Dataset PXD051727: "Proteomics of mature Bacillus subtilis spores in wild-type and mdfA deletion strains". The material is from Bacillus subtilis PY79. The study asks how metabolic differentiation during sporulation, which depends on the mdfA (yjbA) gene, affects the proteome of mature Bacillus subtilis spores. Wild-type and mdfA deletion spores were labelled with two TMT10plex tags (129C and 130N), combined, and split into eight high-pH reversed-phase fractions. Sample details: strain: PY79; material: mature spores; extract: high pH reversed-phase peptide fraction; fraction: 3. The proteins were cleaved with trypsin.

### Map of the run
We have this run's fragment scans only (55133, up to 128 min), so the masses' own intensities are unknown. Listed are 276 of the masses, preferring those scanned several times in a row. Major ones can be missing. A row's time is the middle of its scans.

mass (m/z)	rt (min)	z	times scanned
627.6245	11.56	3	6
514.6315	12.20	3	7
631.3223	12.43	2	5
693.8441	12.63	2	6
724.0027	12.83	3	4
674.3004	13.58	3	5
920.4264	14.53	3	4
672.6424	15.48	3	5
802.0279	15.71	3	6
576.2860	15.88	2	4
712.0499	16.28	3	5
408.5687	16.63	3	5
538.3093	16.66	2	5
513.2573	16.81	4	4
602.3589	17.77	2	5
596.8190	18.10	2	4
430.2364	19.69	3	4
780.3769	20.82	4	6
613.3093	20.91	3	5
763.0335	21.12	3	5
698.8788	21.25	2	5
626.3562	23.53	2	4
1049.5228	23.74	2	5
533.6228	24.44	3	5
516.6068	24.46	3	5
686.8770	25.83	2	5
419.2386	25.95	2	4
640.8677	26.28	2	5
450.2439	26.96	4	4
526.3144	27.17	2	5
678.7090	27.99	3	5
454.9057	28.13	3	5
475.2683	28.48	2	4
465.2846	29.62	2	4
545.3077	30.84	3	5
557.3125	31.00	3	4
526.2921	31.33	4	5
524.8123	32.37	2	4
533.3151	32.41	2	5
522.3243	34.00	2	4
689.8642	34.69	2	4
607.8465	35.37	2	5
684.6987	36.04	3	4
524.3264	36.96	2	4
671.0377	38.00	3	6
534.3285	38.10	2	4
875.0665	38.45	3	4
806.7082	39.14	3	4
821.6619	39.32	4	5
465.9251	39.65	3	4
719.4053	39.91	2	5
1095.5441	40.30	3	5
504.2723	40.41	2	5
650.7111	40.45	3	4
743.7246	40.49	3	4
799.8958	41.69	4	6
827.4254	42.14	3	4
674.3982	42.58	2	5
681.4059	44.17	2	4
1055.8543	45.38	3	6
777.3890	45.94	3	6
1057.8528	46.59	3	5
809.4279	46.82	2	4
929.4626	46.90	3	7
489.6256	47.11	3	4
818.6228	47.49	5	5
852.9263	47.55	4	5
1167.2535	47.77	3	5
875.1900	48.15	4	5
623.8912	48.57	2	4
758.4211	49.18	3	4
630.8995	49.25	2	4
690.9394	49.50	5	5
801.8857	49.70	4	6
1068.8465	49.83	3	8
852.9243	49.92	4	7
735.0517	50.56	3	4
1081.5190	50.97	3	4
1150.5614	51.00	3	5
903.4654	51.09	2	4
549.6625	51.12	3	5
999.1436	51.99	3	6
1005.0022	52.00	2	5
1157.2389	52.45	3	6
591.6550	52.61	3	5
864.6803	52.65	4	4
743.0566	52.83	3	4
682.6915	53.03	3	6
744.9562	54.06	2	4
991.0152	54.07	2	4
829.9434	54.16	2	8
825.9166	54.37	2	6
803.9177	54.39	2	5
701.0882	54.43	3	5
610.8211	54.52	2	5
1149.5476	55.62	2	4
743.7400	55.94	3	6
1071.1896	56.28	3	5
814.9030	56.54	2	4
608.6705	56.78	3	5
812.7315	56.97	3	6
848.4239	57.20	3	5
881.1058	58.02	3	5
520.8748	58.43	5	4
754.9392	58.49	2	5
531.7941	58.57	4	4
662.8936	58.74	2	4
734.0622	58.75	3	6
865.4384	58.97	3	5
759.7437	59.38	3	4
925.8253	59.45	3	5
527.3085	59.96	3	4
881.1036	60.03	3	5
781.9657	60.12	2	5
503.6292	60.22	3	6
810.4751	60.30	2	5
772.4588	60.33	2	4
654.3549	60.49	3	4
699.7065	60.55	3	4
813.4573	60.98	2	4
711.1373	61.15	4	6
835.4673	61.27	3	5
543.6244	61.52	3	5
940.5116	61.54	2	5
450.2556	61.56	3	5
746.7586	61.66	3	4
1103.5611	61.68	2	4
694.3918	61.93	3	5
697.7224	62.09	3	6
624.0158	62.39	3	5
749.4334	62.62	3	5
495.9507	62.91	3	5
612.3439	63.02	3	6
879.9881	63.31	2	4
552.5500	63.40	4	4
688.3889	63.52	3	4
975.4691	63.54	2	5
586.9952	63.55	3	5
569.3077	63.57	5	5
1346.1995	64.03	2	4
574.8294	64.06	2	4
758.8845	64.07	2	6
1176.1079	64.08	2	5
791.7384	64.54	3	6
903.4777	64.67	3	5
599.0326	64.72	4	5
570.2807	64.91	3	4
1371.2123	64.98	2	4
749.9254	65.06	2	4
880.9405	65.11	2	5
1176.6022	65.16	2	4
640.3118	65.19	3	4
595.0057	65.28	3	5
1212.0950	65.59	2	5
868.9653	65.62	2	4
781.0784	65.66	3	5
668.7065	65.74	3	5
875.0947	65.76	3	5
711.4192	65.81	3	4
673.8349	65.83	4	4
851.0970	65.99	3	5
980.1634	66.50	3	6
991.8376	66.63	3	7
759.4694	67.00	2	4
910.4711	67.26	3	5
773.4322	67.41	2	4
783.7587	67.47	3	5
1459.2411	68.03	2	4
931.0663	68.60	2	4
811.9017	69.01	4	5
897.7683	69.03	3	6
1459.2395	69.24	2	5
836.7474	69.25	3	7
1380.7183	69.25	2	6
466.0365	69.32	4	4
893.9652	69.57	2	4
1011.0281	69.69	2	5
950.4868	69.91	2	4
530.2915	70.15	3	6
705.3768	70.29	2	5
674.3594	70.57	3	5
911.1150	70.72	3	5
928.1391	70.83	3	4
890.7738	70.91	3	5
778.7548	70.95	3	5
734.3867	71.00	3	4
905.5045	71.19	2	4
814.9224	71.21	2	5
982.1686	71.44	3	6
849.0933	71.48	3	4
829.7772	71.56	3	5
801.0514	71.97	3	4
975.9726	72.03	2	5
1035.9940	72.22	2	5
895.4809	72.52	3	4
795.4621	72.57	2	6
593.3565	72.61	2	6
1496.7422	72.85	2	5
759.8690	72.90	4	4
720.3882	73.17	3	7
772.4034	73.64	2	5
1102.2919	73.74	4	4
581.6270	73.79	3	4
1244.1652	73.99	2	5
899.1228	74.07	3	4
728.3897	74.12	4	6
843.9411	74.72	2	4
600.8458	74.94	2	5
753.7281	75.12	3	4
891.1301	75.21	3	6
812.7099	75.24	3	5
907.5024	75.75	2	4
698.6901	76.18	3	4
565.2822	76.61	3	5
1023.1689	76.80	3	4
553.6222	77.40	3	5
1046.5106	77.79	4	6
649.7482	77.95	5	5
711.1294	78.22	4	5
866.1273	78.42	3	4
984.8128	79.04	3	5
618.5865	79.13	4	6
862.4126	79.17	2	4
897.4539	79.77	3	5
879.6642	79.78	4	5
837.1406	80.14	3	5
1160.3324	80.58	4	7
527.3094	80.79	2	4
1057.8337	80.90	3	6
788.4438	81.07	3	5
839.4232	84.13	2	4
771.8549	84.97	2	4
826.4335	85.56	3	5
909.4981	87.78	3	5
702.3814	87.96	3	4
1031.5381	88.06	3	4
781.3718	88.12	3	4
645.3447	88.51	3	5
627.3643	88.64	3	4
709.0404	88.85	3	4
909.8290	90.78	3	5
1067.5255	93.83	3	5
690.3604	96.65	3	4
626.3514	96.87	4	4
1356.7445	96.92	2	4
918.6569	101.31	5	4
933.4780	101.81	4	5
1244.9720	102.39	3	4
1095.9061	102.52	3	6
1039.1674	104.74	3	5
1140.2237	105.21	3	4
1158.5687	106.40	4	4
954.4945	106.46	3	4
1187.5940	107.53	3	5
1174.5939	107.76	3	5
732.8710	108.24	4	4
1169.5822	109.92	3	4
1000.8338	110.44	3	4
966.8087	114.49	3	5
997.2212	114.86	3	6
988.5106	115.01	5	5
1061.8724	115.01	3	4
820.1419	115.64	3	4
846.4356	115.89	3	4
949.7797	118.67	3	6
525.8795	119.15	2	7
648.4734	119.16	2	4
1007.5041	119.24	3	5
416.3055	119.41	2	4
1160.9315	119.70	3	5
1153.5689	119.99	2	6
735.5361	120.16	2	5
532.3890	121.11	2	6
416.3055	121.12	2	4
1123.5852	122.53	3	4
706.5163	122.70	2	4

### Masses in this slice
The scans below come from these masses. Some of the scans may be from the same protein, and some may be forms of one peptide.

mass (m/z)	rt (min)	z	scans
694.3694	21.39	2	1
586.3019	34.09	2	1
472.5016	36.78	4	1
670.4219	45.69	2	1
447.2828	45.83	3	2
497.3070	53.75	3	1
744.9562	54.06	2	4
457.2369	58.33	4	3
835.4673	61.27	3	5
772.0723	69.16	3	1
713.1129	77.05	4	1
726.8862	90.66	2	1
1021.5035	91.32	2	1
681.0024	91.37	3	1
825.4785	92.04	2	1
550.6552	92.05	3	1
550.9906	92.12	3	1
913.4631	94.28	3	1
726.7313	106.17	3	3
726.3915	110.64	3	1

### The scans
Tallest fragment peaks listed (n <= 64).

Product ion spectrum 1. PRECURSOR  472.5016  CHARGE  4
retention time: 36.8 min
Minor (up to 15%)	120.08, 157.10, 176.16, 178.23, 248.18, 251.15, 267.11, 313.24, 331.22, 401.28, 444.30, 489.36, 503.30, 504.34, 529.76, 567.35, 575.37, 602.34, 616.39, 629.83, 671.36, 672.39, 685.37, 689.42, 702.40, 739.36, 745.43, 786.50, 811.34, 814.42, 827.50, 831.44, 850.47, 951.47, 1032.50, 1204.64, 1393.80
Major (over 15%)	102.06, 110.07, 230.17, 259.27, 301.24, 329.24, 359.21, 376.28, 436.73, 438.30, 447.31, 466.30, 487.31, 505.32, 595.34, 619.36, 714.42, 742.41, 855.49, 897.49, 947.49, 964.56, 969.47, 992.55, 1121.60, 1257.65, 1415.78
Assignments:
376.28 → y1
505.32 → y2
619.36 → y3
1032.50 → y6
329.24 → b1
466.30 → b2
595.34 → b3
742.41 → b4
855.49 → b5
992.55 → b6
1121.60 → b7
487.31 → y2-18
602.34 → y3-17
702.40 → y4-64
831.44 → y5-64
1204.64 → b8-64
301.24 → a1
438.30 → a2
567.35 → a3
714.42 → a4
827.50 → a5
964.56 → a6
251.15 → int(LH)
267.11 → int(HE)
102.06 → imm. E
110.07 → imm. H
120.08 → imm. F
230.17 → whole tag
ID: [+229.1629]-VHEFLHEM[+15.9949]NEK[+229.1629] - 99%

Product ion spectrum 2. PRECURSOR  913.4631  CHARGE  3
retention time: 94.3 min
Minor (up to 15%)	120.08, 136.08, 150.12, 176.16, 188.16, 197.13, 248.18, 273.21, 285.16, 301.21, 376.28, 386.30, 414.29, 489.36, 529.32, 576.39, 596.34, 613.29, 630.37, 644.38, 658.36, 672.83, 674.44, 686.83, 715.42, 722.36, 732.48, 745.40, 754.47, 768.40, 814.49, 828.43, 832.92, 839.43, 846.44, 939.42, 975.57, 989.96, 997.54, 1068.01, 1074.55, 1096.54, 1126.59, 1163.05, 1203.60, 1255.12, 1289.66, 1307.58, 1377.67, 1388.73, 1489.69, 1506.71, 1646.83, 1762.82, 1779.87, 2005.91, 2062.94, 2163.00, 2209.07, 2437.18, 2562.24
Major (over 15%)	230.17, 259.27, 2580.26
Assignments:
376.28 → y1
489.36 → y2
576.39 → y3
732.48 → y5
975.57 → y7
1126.59 → y8
1289.66 → y9
1388.73 → y10
768.40 → y11^2
832.92 → y12^2
1779.87 → y13
1163.05 → y18^2
301.21 → b1
414.29 → b2
529.32 → b3
658.36 → b4
745.40 → b5
846.44 → b6
1074.55 → b8
1203.60 → b9
2163.00 → b17
1646.83 → y12-18
1096.54 → y17-18^2
828.43 → b6-18
273.21 → a1
386.30 → a2
630.37 → a4
120.08 → imm. F
136.08 → imm. Y
230.17 → whole tag
ID: [+229.1629]-AIDESTIDEFVYENEGVSLK[+229.1629] + a sodium ion in place of a proton (+21.982 Da) (site open) - 90%

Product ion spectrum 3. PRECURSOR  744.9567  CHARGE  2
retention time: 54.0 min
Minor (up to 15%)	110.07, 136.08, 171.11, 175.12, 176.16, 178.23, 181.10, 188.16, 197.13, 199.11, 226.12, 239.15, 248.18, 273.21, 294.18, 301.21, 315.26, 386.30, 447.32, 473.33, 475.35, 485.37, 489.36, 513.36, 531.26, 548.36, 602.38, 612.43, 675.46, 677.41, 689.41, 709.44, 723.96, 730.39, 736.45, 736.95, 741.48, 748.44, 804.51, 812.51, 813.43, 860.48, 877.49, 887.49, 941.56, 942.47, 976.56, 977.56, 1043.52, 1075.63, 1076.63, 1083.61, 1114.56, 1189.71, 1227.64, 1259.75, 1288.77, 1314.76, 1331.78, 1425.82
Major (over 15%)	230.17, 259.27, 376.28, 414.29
Assignments:
376.28 → y1
447.32 → y2
548.36 → y3
677.41 → y4
748.44 → y5
877.49 → y6
976.56 → y7
1075.63 → y8
301.21 → b1
414.29 → b2
513.36 → b3
612.43 → b4
741.48 → b5
812.51 → b6
941.56 → b7
273.21 → a1
386.30 → a2
485.37 → a3
736.45 → precursor-17^2
230.17 → whole tag
1076.63 → y8 M+1
ID: [+229.1629]-ALVVEAETAK[+229.1629] - 99%

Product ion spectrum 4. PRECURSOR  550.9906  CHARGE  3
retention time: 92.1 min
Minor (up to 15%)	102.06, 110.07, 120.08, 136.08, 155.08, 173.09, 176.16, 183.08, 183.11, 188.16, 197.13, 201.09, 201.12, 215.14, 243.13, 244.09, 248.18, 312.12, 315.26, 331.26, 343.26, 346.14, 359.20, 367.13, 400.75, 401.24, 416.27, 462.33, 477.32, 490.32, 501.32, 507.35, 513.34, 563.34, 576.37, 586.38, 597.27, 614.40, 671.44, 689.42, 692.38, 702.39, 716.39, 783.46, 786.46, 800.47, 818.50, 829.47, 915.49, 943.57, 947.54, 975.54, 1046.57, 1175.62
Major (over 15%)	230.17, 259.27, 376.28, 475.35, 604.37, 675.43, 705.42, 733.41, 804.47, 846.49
Assignments:
376.28 → y1
475.35 → y2
675.43 → y4
804.47 → y5
343.26 → b1
490.32 → b2
604.37 → b3
733.41 → b4
846.49 → b5
975.54 → b6
1046.57 → b7
1175.62 → b8
586.38 → y3-18
786.46 → y5-18
716.39 → b4-17
829.47 → b5-17
315.26 → a1
462.33 → a2
576.37 → a3
705.42 → a4
818.50 → a5
947.54 → a6
173.09 → int(EA-28)
183.08 → int(EA-18)
201.09 → int(EA)
215.14 → int(EI-28)
243.13 → int(EI)
244.09 → int(NE)
102.06 → imm. E
120.08 → imm. F
230.17 → whole tag
ID: [+229.1629]-LFNEIEAEVK[+229.1629] isolated at M+1 - 99%

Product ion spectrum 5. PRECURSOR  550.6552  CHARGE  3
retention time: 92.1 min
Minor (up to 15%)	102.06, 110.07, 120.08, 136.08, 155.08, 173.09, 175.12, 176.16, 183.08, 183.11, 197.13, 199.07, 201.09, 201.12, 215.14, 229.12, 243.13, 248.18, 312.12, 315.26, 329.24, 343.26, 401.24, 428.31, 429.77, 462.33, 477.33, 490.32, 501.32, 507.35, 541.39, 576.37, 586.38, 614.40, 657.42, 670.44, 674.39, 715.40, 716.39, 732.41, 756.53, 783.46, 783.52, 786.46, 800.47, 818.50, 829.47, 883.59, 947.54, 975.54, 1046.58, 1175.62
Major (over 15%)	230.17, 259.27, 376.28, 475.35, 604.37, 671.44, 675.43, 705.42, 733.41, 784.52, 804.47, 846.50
Assignments:
376.28 → y1
475.35 → y2
675.43 → y4
804.47 → y5
343.26 → b1
490.32 → b2
604.37 → b3
733.41 → b4
846.50 → b5
975.54 → b6
1046.58 → b7
1175.62 → b8
586.38 → y3-18
657.42 → y4-18
786.46 → y5-18
715.40 → b4-18
716.39 → b4-17
829.47 → b5-17
315.26 → a1
462.33 → a2
576.37 → a3
705.42 → a4
818.50 → a5
947.54 → a6
173.09 → int(EA-28)
183.08 → int(EA-18)
201.09 → int(EA)
201.12 → int(EV-28)
215.14 → int(EI-28)
229.12 → int(EV)
243.13 → int(EI)
102.06 → imm. E
120.08 → imm. F
230.17 → whole tag
ID: [+229.1629]-LFNEIEAEVK[+229.1629] - 99%

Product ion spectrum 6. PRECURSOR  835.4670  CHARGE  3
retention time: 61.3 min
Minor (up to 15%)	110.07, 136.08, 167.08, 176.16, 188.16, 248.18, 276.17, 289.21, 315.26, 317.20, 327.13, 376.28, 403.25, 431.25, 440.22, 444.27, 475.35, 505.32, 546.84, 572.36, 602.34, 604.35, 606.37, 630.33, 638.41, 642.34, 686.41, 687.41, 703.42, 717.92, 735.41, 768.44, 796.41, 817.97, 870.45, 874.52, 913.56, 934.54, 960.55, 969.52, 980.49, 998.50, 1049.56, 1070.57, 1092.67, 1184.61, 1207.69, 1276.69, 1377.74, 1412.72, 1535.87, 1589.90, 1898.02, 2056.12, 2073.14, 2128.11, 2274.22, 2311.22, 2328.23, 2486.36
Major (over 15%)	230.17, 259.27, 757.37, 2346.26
Assignments:
376.28 → y1
505.32 → y2
606.37 → y3
735.41 → y4
1092.67 → y5
546.84 → y5^2
1207.69 → y6
604.35 → y6^2
717.92 → y8^2
1535.87 → y9
768.44 → y9^2
817.97 → y10^2
874.52 → y11^2
317.20 → b1
431.25 → b2
642.34 → b4
757.37 → b5
870.45 → b6
969.52 → b7
1070.57 → b8
1184.61 → b9
1412.72 → b11
289.21 → a1
403.25 → a2
327.13 → int(PND)
440.22 → int(PNDL)
602.34 → int(DK[+229.1629]E)
230.17 → whole tag
ID: [+229.1629]-SNPNDLVTNIDK[+229.1629]ETEK[+229.1629] - 99%

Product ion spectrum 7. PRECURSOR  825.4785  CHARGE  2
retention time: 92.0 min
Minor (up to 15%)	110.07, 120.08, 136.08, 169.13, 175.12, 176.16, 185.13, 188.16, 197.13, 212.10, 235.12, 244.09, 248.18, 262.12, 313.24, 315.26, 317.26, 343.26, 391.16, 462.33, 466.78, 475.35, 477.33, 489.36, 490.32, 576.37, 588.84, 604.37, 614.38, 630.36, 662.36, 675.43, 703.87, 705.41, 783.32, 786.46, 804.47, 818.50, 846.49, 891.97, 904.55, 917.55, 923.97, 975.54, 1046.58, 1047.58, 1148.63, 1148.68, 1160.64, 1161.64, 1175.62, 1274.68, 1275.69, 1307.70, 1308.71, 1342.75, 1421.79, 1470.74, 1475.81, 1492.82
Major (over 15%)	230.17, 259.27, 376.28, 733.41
The same neutral mass as scan 5, at another charge and at about the same time. Recurring here: that scan's b5, b6, b7, b8, y1, y2, y4 and y5.
Assignments:
376.28 → y1
475.35 → y2
675.43 → y4
804.47 → y5
917.55 → y6
1160.64 → y8
1307.70 → y9
343.26 → b1
490.32 → b2
604.37 → b3
733.41 → b4
846.49 → b5
975.54 → b6
1046.58 → b7
1175.62 → b8
1274.68 → b9
786.46 → y5-18
315.26 → a1
462.33 → a2
576.37 → a3
705.41 → a4
818.50 → a5
391.16 → int(FNE)
120.08 → imm. F
230.17 → whole tag
1161.64 → y8 M+1
1275.69 → b9 M+1
1308.71 → y9 M+1
ID: [+229.1629]-LFNEIEAEVK[+229.1629] - 99%

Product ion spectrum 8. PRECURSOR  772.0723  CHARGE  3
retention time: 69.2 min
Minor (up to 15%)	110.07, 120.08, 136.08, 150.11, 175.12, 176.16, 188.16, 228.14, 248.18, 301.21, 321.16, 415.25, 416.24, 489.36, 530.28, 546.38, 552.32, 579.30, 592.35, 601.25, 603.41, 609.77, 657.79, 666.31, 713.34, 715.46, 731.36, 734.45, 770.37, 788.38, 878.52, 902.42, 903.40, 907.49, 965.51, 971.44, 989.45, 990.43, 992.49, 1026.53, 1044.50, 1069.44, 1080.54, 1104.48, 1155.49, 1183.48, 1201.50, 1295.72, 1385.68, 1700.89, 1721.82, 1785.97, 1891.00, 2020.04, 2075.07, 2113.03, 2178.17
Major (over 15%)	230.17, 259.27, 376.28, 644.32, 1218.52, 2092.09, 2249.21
Assignments:
175.12 → y1
1026.53 → y8
1295.72 → y10
416.24 → b2
321.16 → y2-17
1700.89 → b13-64
136.08 → imm. Y
230.17 → whole tag
ID: [+229.1629]-EGLQNM[+15.9949]TLRPYESIVYR - 90%

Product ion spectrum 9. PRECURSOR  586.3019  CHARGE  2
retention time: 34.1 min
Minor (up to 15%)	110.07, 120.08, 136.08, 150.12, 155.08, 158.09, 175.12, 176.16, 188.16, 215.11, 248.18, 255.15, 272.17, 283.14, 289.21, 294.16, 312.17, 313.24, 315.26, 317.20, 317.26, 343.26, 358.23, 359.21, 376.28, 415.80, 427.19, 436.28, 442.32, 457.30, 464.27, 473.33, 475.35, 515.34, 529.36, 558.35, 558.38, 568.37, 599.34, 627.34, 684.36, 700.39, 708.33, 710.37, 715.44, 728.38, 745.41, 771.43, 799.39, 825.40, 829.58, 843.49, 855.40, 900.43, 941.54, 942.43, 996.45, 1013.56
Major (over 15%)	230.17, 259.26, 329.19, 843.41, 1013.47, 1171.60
Assignments:
175.12 → y1
272.17 → y2
329.19 → y3
708.33 → y6
855.40 → y7
317.20 → b1
464.27 → b2
627.34 → b3
728.38 → b4
843.41 → b5
900.43 → b6
158.09 → y1-17
255.15 → y2-17
312.17 → y3-17
427.19 → y4-17
710.37 → b4-18
825.40 → b5-18
289.21 → a1
436.28 → a2
599.34 → a3
700.39 → a4
1171.60 → precursor
120.08 → imm. F
136.08 → imm. Y
230.17 → whole tag
ID: [+229.1629]-SFYTDGPR - 99%

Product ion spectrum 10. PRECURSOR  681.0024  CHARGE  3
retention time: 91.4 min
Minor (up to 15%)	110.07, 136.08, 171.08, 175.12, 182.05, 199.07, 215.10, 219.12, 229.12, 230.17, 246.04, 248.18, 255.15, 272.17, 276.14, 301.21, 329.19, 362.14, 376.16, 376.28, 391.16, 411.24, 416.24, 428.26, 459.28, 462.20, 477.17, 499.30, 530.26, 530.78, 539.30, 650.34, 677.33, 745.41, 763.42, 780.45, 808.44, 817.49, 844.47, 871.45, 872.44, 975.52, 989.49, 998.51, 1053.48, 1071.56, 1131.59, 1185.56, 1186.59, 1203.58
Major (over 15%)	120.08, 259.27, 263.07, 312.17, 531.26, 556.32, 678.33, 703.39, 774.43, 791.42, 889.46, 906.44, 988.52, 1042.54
Assignments:
175.12 → y1
272.17 → y2
329.19 → y3
428.26 → y4
499.30 → y5
556.32 → y6
703.39 → y7
774.43 → y8
889.46 → y9
988.52 → y10
301.21 → b1
416.24 → b2
531.26 → b3
678.33 → b4
791.42 → b5
906.44 → b6
1053.48 → b7
255.15 → y2-17
312.17 → y3-17
411.24 → y4-17
539.30 → y6-17
871.45 → y9-18
872.44 → y9-17
1071.56 → y11-64
1186.59 → y12-64
1203.58 → b9-64
650.34 → a4
763.42 → a5
215.10 → int(VD)
229.12 → int(ID)
263.07 → int(DM[+15.9949])
276.14 → int(AFG)
362.14 → int(DM[+15.9949]V)
376.16 → int(IDM[+15.9949])
391.16 → int(DAFG)
477.17 → int(DM[+15.9949]VD)
120.08 → imm. F
230.17 → whole tag
ID: [+229.1629]-ADDFIDM[+15.9949]VDAFGAVGPR - 99%

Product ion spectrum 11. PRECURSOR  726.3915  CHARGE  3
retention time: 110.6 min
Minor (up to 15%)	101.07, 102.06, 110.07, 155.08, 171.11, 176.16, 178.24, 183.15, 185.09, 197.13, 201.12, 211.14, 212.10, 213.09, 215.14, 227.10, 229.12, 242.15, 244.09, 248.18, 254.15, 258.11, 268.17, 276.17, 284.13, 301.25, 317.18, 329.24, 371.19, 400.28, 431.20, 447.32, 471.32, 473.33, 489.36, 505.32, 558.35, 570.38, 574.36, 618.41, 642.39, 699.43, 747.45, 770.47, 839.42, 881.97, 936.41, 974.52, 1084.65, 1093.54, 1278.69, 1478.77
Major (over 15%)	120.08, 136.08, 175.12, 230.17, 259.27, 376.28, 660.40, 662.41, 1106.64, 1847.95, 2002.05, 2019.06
Assignments: none made
ID: no peptide assigned

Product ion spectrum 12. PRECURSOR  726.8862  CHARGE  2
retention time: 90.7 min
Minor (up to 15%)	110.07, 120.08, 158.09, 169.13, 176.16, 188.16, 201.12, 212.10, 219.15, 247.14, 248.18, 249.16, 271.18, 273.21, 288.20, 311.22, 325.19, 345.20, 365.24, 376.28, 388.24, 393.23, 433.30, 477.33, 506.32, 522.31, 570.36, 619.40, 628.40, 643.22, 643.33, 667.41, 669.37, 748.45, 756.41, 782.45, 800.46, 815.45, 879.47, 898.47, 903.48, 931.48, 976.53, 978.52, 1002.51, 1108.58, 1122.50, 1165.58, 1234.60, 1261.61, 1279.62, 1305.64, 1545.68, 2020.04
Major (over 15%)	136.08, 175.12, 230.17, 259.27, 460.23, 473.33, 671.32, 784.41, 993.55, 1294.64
Assignments:
175.12 → y1
288.20 → y2
522.31 → y4
669.37 → y5
782.45 → y6
993.55 → y8
1108.58 → y9
345.20 → b1
460.23 → b2
671.32 → b4
784.41 → b5
931.48 → b6
1002.51 → b7
1165.58 → b8
158.09 → y1-17
271.18 → y2-17
879.47 → y7-17
976.53 → y8-17
643.33 → a4
756.41 → a5
903.48 → a6
212.10 → int(PN)
325.19 → int(PNI)
120.08 → imm. F
136.08 → imm. Y
230.17 → whole tag
ID: [+229.1629]-DDPNIFAYLR - 99%

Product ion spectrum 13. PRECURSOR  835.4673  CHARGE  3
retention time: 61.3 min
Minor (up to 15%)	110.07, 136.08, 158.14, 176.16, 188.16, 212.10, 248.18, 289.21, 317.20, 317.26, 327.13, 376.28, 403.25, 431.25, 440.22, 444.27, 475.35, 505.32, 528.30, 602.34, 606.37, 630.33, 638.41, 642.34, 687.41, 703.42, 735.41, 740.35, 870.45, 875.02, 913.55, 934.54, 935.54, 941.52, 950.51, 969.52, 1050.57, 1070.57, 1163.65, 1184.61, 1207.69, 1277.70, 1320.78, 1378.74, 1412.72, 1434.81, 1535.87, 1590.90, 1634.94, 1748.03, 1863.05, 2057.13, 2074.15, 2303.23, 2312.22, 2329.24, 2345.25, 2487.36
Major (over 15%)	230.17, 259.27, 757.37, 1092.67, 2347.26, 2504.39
Same precursor as scan 6 and at about the same time. The peaks in common include scan 6's b11, y1, y2, y3, y4, y5, y6 and y9.
Assignments:
376.28 → y1
505.32 → y2
606.37 → y3
735.41 → y4
1092.67 → y5
1207.69 → y6
1320.78 → y7
1434.81 → y8
1535.87 → y9
1634.94 → y10
1748.03 → y11
1863.05 → y12
2074.15 → y14
317.20 → b1
431.25 → b2
528.30 → b3
642.34 → b4
757.37 → b5
870.45 → b6
969.52 → b7
1070.57 → b8
1184.61 → b9
1412.72 → b11
2057.13 → y14-17
740.35 → b5-17
289.21 → a1
403.25 → a2
941.52 → a7
2504.39 → precursor
327.13 → int(PND)
440.22 → int(PNDL)
602.34 → int(DK[+229.1629]E)
230.17 → whole tag
ID: [+229.1629]-SNPNDLVTNIDK[+229.1629]ETEK[+229.1629] - 99%

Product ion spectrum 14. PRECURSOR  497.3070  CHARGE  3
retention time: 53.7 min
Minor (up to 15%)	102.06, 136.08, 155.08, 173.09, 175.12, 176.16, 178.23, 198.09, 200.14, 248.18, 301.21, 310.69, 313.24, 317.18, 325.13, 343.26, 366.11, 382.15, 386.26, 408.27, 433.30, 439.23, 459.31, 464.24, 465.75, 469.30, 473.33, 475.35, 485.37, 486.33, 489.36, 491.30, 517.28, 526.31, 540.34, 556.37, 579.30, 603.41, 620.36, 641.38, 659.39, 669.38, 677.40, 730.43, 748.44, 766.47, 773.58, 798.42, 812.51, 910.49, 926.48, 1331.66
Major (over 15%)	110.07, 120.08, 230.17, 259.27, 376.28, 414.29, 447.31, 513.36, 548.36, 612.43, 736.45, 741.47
Assignments:
376.28 → y1
447.31 → y2
548.36 → y3
677.40 → y4
748.44 → y5
301.21 → b1
414.29 → b2
513.36 → b3
612.43 → b4
741.47 → b5
812.51 → b6
659.39 → y4-18
730.43 → y5-18
485.37 → a3
155.08 → int(TA-18)
173.09 → int(TA)
102.06 → imm. E
230.17 → whole tag
ID: [+229.1629]-ALVVEAETAK[+229.1629] isolated at M+1 - 99%

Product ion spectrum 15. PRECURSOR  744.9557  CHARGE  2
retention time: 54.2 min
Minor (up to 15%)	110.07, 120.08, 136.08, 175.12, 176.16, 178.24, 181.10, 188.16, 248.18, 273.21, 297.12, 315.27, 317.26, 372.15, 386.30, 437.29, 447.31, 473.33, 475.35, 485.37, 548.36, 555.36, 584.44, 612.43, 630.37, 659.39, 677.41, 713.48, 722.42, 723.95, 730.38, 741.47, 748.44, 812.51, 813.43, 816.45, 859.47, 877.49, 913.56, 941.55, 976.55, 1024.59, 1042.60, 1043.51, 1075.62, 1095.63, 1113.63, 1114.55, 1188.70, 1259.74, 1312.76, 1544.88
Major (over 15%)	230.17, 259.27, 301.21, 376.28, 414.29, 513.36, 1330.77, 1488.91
Same precursor as scan 3 and at about the same time. The peaks in common include that scan's y1, y2, y3, y4, y5, y6, y7 and y8.
Assignments:
376.28 → y1
447.31 → y2
548.36 → y3
677.41 → y4
748.44 → y5
877.49 → y6
976.55 → y7
1075.62 → y8
1188.70 → y9
301.21 → b1
414.29 → b2
513.36 → b3
612.43 → b4
741.47 → b5
812.51 → b6
941.55 → b7
1042.60 → b8
1113.63 → b9
659.39 → y4-18
859.47 → y6-18
1024.59 → b8-18
1095.63 → b9-18
273.21 → a1
386.30 → a2
485.37 → a3
584.44 → a4
713.48 → a5
913.56 → a7
1488.91 → precursor
230.17 → whole tag
ID: [+229.1629]-ALVVEAETAK[+229.1629] - 99%

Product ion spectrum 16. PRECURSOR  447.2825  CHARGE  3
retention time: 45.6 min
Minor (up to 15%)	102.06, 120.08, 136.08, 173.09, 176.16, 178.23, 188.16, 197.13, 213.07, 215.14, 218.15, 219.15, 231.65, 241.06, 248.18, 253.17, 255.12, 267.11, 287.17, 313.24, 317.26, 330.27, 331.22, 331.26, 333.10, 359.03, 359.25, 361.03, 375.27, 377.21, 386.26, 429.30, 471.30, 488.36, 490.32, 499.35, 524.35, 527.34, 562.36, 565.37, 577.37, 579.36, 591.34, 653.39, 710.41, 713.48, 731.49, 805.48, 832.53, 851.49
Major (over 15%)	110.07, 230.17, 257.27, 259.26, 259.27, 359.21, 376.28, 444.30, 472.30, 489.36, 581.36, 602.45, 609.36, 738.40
Assignments:
376.28 → y1
489.36 → y2
602.45 → y3
731.49 → y4
359.21 → b1
472.30 → b2
609.36 → b3
738.40 → b4
851.49 → b5
359.25 → y1-17
713.48 → y4-18
331.22 → a1
444.30 → a2
581.36 → a3
710.41 → a4
267.11 → int(HE)
102.06 → imm. E
110.07 → imm. H
230.17 → whole tag
ID: [+229.1629]-EIHELIK[+229.1629] - 99%

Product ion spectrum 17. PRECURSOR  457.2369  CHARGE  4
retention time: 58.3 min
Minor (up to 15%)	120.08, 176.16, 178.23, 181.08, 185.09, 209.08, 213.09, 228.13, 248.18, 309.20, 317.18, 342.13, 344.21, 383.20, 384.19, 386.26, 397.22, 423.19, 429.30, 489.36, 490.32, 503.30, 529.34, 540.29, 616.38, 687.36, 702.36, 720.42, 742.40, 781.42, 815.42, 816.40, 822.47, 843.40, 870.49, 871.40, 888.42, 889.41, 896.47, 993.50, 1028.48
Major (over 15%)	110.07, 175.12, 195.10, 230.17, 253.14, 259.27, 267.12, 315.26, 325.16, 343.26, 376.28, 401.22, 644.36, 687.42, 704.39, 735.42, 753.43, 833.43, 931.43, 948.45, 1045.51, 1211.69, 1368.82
Assignments:
175.12 → y1
401.22 → y3
704.39 → y5
833.43 → y6
948.45 → y7
1045.51 → y8
343.26 → b1
529.34 → b2
644.36 → b3
781.42 → b4
993.50 → b6
383.20 → y3-18
384.19 → y3-17
540.29 → y4-17
687.36 → y5-17
815.42 → y6-18
816.40 → y6-17
931.43 → y7-17
1028.48 → y8-17
315.26 → a1
753.43 → a4
185.09 → int(PD-28)
213.09 → int(PD)
342.13 → int(PDE)
110.07 → imm. H
120.08 → imm. F
230.17 → whole tag
ID: [+229.1629]-LWDHPDEFRPER - 99%

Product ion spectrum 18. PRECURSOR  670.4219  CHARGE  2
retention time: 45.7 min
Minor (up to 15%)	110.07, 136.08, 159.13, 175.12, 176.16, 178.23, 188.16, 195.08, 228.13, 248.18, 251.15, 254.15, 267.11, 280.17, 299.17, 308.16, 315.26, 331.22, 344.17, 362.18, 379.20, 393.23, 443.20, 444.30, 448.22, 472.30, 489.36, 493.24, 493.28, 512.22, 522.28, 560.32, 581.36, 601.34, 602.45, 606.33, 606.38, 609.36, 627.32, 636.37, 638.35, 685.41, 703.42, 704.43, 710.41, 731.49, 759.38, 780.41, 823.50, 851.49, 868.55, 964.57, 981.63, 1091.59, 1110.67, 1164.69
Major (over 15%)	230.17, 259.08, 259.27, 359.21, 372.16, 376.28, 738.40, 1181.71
Same neutral mass as scan 16, in a different charge state and at about the same time. Recurring here: scan 16's b2, b3, b4, b5, y1, y2, y3 and y4.
Assignments:
376.28 → y1
489.36 → y2
602.45 → y3
731.49 → y4
868.55 → y5
981.63 → y6
359.21 → b1
472.30 → b2
609.36 → b3
738.40 → b4
851.49 → b5
964.57 → b6
331.22 → a1
444.30 → a2
581.36 → a3
710.41 → a4
823.50 → a5
493.28 → int(IHEL)
110.07 → imm. H
230.17 → whole tag
ID: [+229.1629]-EIHELIK[+229.1629] - 99%

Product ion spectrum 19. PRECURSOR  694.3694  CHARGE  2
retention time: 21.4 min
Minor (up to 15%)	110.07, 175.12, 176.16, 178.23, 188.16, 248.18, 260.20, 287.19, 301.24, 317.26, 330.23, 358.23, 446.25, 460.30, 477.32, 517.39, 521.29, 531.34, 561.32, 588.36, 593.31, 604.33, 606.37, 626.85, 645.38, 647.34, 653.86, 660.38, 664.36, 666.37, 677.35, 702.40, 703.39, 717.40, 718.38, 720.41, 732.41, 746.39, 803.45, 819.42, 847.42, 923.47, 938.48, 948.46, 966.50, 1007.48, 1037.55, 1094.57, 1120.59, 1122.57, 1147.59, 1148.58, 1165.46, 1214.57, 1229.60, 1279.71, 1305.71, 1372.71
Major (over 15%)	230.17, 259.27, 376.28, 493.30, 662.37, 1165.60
Assignments:
376.28 → y1
477.32 → y2
606.37 → y3
720.41 → y4
287.19 → b1
358.23 → b2
521.29 → b3
460.30 → y2-17
588.36 → y3-18
702.40 → y4-18
703.39 → y4-17
803.45 → y5-64
1037.55 → y7-64
604.33 → b4-64
718.38 → b5-64
847.42 → b6-64
948.46 → b7-64
330.23 → a2
493.30 → a3
662.37 → precursor-64^2
230.17 → whole tag
ID: [+229.1629]-GAYM[+15.9949]NETK[+229.1629] - 99%

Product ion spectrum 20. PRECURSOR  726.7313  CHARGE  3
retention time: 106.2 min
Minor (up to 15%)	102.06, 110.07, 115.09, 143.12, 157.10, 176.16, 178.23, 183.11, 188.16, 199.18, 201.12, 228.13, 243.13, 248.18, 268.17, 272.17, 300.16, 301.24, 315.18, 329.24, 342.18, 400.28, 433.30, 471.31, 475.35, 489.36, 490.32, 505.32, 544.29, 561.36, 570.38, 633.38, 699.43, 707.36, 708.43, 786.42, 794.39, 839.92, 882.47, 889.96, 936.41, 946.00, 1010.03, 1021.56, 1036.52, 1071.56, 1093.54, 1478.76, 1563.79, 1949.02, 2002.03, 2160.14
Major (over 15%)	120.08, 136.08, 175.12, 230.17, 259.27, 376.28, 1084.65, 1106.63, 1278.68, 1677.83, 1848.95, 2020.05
Assignments: none made
ID: none found

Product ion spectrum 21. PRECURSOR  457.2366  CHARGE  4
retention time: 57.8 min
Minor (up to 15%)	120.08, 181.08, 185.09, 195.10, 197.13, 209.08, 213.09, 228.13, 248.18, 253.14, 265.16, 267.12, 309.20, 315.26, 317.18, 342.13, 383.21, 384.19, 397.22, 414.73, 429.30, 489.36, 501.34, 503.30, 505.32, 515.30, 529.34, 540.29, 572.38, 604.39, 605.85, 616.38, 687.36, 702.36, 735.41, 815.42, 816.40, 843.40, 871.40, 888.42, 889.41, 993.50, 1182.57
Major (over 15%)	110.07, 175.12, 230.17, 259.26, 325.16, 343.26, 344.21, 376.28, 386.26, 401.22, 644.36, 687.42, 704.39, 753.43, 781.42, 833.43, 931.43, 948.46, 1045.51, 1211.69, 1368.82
Same precursor as scan 17. The peaks in common include scan 17's b4, b6, y1, y3, y5, y6, y7 and y8.
Assignments:
175.12 → y1
401.22 → y3
704.39 → y5
833.43 → y6
948.46 → y7
1045.51 → y8
1182.57 → y9
343.26 → b1
529.34 → b2
644.36 → b3
781.42 → b4
993.50 → b6
383.21 → y3-18
384.19 → y3-17
540.29 → y4-17
687.36 → y5-17
815.42 → y6-18
816.40 → y6-17
931.43 → y7-17
315.26 → a1
501.34 → a2
753.43 → a4
185.09 → int(PD-28)
213.09 → int(PD)
342.13 → int(PDE)
110.07 → imm. H
120.08 → imm. F
230.17 → whole tag
ID: [+229.1629]-LWDHPDEFRPER - 99%

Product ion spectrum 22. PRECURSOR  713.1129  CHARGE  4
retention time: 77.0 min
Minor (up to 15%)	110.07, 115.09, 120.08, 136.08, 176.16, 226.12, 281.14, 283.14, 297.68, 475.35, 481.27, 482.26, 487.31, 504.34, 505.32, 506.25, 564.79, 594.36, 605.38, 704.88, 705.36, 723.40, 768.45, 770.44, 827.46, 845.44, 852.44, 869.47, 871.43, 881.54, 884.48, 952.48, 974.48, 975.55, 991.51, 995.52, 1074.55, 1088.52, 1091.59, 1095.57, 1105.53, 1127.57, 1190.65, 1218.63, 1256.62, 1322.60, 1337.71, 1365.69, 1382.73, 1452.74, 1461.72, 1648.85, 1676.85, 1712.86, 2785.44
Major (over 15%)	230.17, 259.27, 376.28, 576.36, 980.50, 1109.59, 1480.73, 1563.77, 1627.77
Assignments:
376.28 → y1
505.32 → y2
576.36 → y3
770.44 → y5
827.46 → y6
884.48 → y7
1109.59 → y9
991.51 → b6
1218.63 → b8
1365.69 → b9
1480.73 → b10
1627.77 → b11
487.31 → y2-18
995.52 → y8-17
1091.59 → y9-18
845.44 → b5-17
974.48 → b6-17
1088.52 → b7-17
1563.77 → b11-64
1676.85 → b12-64
1337.71 → a9
1452.74 → a10
226.12 → int(PQ)
283.14 → int(PQG)
110.07 → imm. H
120.08 → imm. F
230.17 → whole tag
ID: [+229.1629]-FAEREENLFDM[+15.9949]IPQGGGHAEK[+229.1629] - 99%

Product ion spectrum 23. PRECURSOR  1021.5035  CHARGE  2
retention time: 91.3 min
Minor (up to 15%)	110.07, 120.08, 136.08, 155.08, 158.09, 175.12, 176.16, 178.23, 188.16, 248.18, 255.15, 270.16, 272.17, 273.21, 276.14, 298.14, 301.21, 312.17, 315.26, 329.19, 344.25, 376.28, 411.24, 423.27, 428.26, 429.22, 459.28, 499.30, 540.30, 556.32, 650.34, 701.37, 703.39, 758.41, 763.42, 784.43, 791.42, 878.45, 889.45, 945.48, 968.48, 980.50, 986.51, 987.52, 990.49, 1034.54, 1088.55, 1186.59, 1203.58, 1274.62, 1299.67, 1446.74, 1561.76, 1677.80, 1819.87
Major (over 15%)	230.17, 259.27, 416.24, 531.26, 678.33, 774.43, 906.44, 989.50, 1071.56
Assignments:
175.12 → y1
272.17 → y2
329.19 → y3
428.26 → y4
499.30 → y5
556.32 → y6
703.39 → y7
774.43 → y8
889.45 → y9
301.21 → b1
416.24 → b2
531.26 → b3
678.33 → b4
791.42 → b5
906.44 → b6
158.09 → y1-17
255.15 → y2-17
312.17 → y3-17
411.24 → y4-17
1071.56 → y11-64
1186.59 → y12-64
1299.67 → y13-64
1446.74 → y14-64
1561.76 → y15-64
1088.55 → b8-64
1203.58 → b9-64
1274.62 → b10-64
273.21 → a1
650.34 → a4
763.42 → a5
878.45 → a6
155.08 → int(GP)
276.14 → int(AFG)
120.08 → imm. F
230.17 → whole tag
ID: [+229.1629]-ADDFIDM[+15.9949]VDAFGAVGPR isolated at M+1 - 99%

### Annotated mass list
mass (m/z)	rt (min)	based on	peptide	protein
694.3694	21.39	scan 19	[+229.1629]-GAYM[+15.9949]NETK[+229.1629]	suhB
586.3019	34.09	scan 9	[+229.1629]-SFYTDGPR	treA
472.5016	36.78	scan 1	[+229.1629]-VHEFLHEM[+15.9949]NEK[+229.1629]	treA
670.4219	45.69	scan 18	[+229.1629]-EIHELIK[+229.1629]	accB
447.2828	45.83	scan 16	[+229.1629]-EIHELIK[+229.1629]	accB
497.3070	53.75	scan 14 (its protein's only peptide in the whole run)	[+229.1629]-ALVVEAETAK[+229.1629] isolated at M+1	ywlG (rests on one peptide)
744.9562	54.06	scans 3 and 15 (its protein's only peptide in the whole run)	[+229.1629]-ALVVEAETAK[+229.1629]	ywlG (rests on one peptide)
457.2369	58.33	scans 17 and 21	[+229.1629]-LWDHPDEFRPER	cypC
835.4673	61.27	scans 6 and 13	[+229.1629]-SNPNDLVTNIDK[+229.1629]ETEK[+229.1629]	suhB
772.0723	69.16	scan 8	[+229.1629]-EGLQNM[+15.9949]TLRPYESIVYR	treA
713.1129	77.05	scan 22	[+229.1629]-FAEREENLFDM[+15.9949]IPQGGGHAEK[+229.1629]	cypC
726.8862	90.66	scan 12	[+229.1629]-DDPNIFAYLR	treA
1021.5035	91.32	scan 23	[+229.1629]-ADDFIDM[+15.9949]VDAFGAVGPR isolated at M+1	cypC
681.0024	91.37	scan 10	[+229.1629]-ADDFIDM[+15.9949]VDAFGAVGPR	cypC
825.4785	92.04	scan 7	[+229.1629]-LFNEIEAEVK[+229.1629]	accB
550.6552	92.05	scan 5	[+229.1629]-LFNEIEAEVK[+229.1629]	accB
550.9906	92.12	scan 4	[+229.1629]-LFNEIEAEVK[+229.1629] isolated at M+1	accB
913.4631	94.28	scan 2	[+229.1629]-AIDESTIDEFVYENEGVSLK[+229.1629] with a sodium ion in place of a proton (+21.982 Da); the site is not settled	accB
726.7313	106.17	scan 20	unknown	-
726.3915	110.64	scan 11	unknown	-

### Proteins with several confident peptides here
- Scans 1, 8, 9 and 12: 4 peptides of Trehalose-6-phosphate hydrolase (treA, P39795). These scans cover residues 224-242, 487-496 and 540-556 of its 561 residues.
- Scans 2, 4, 5, 7, 16 and 18: 3 peptides of Biotin carboxyl carrier protein of acetyl-CoA carboxylase (accB, P49786). These scans cover residues 6-32 and 124-133 of its 159 residues.
- Scans 6, 13 and 19: 2 peptides of Inositol-1-monophosphatase (suhB, Q45499). These scans cover residues 36-51 and 135-142 of its 265 residues.
- Scans 10, 17, 21, 22 and 23: 3 peptides of Fatty-acid peroxygenase (cypC, O31440). These scans cover residues 163-179 and 327-359 of its 417 residues.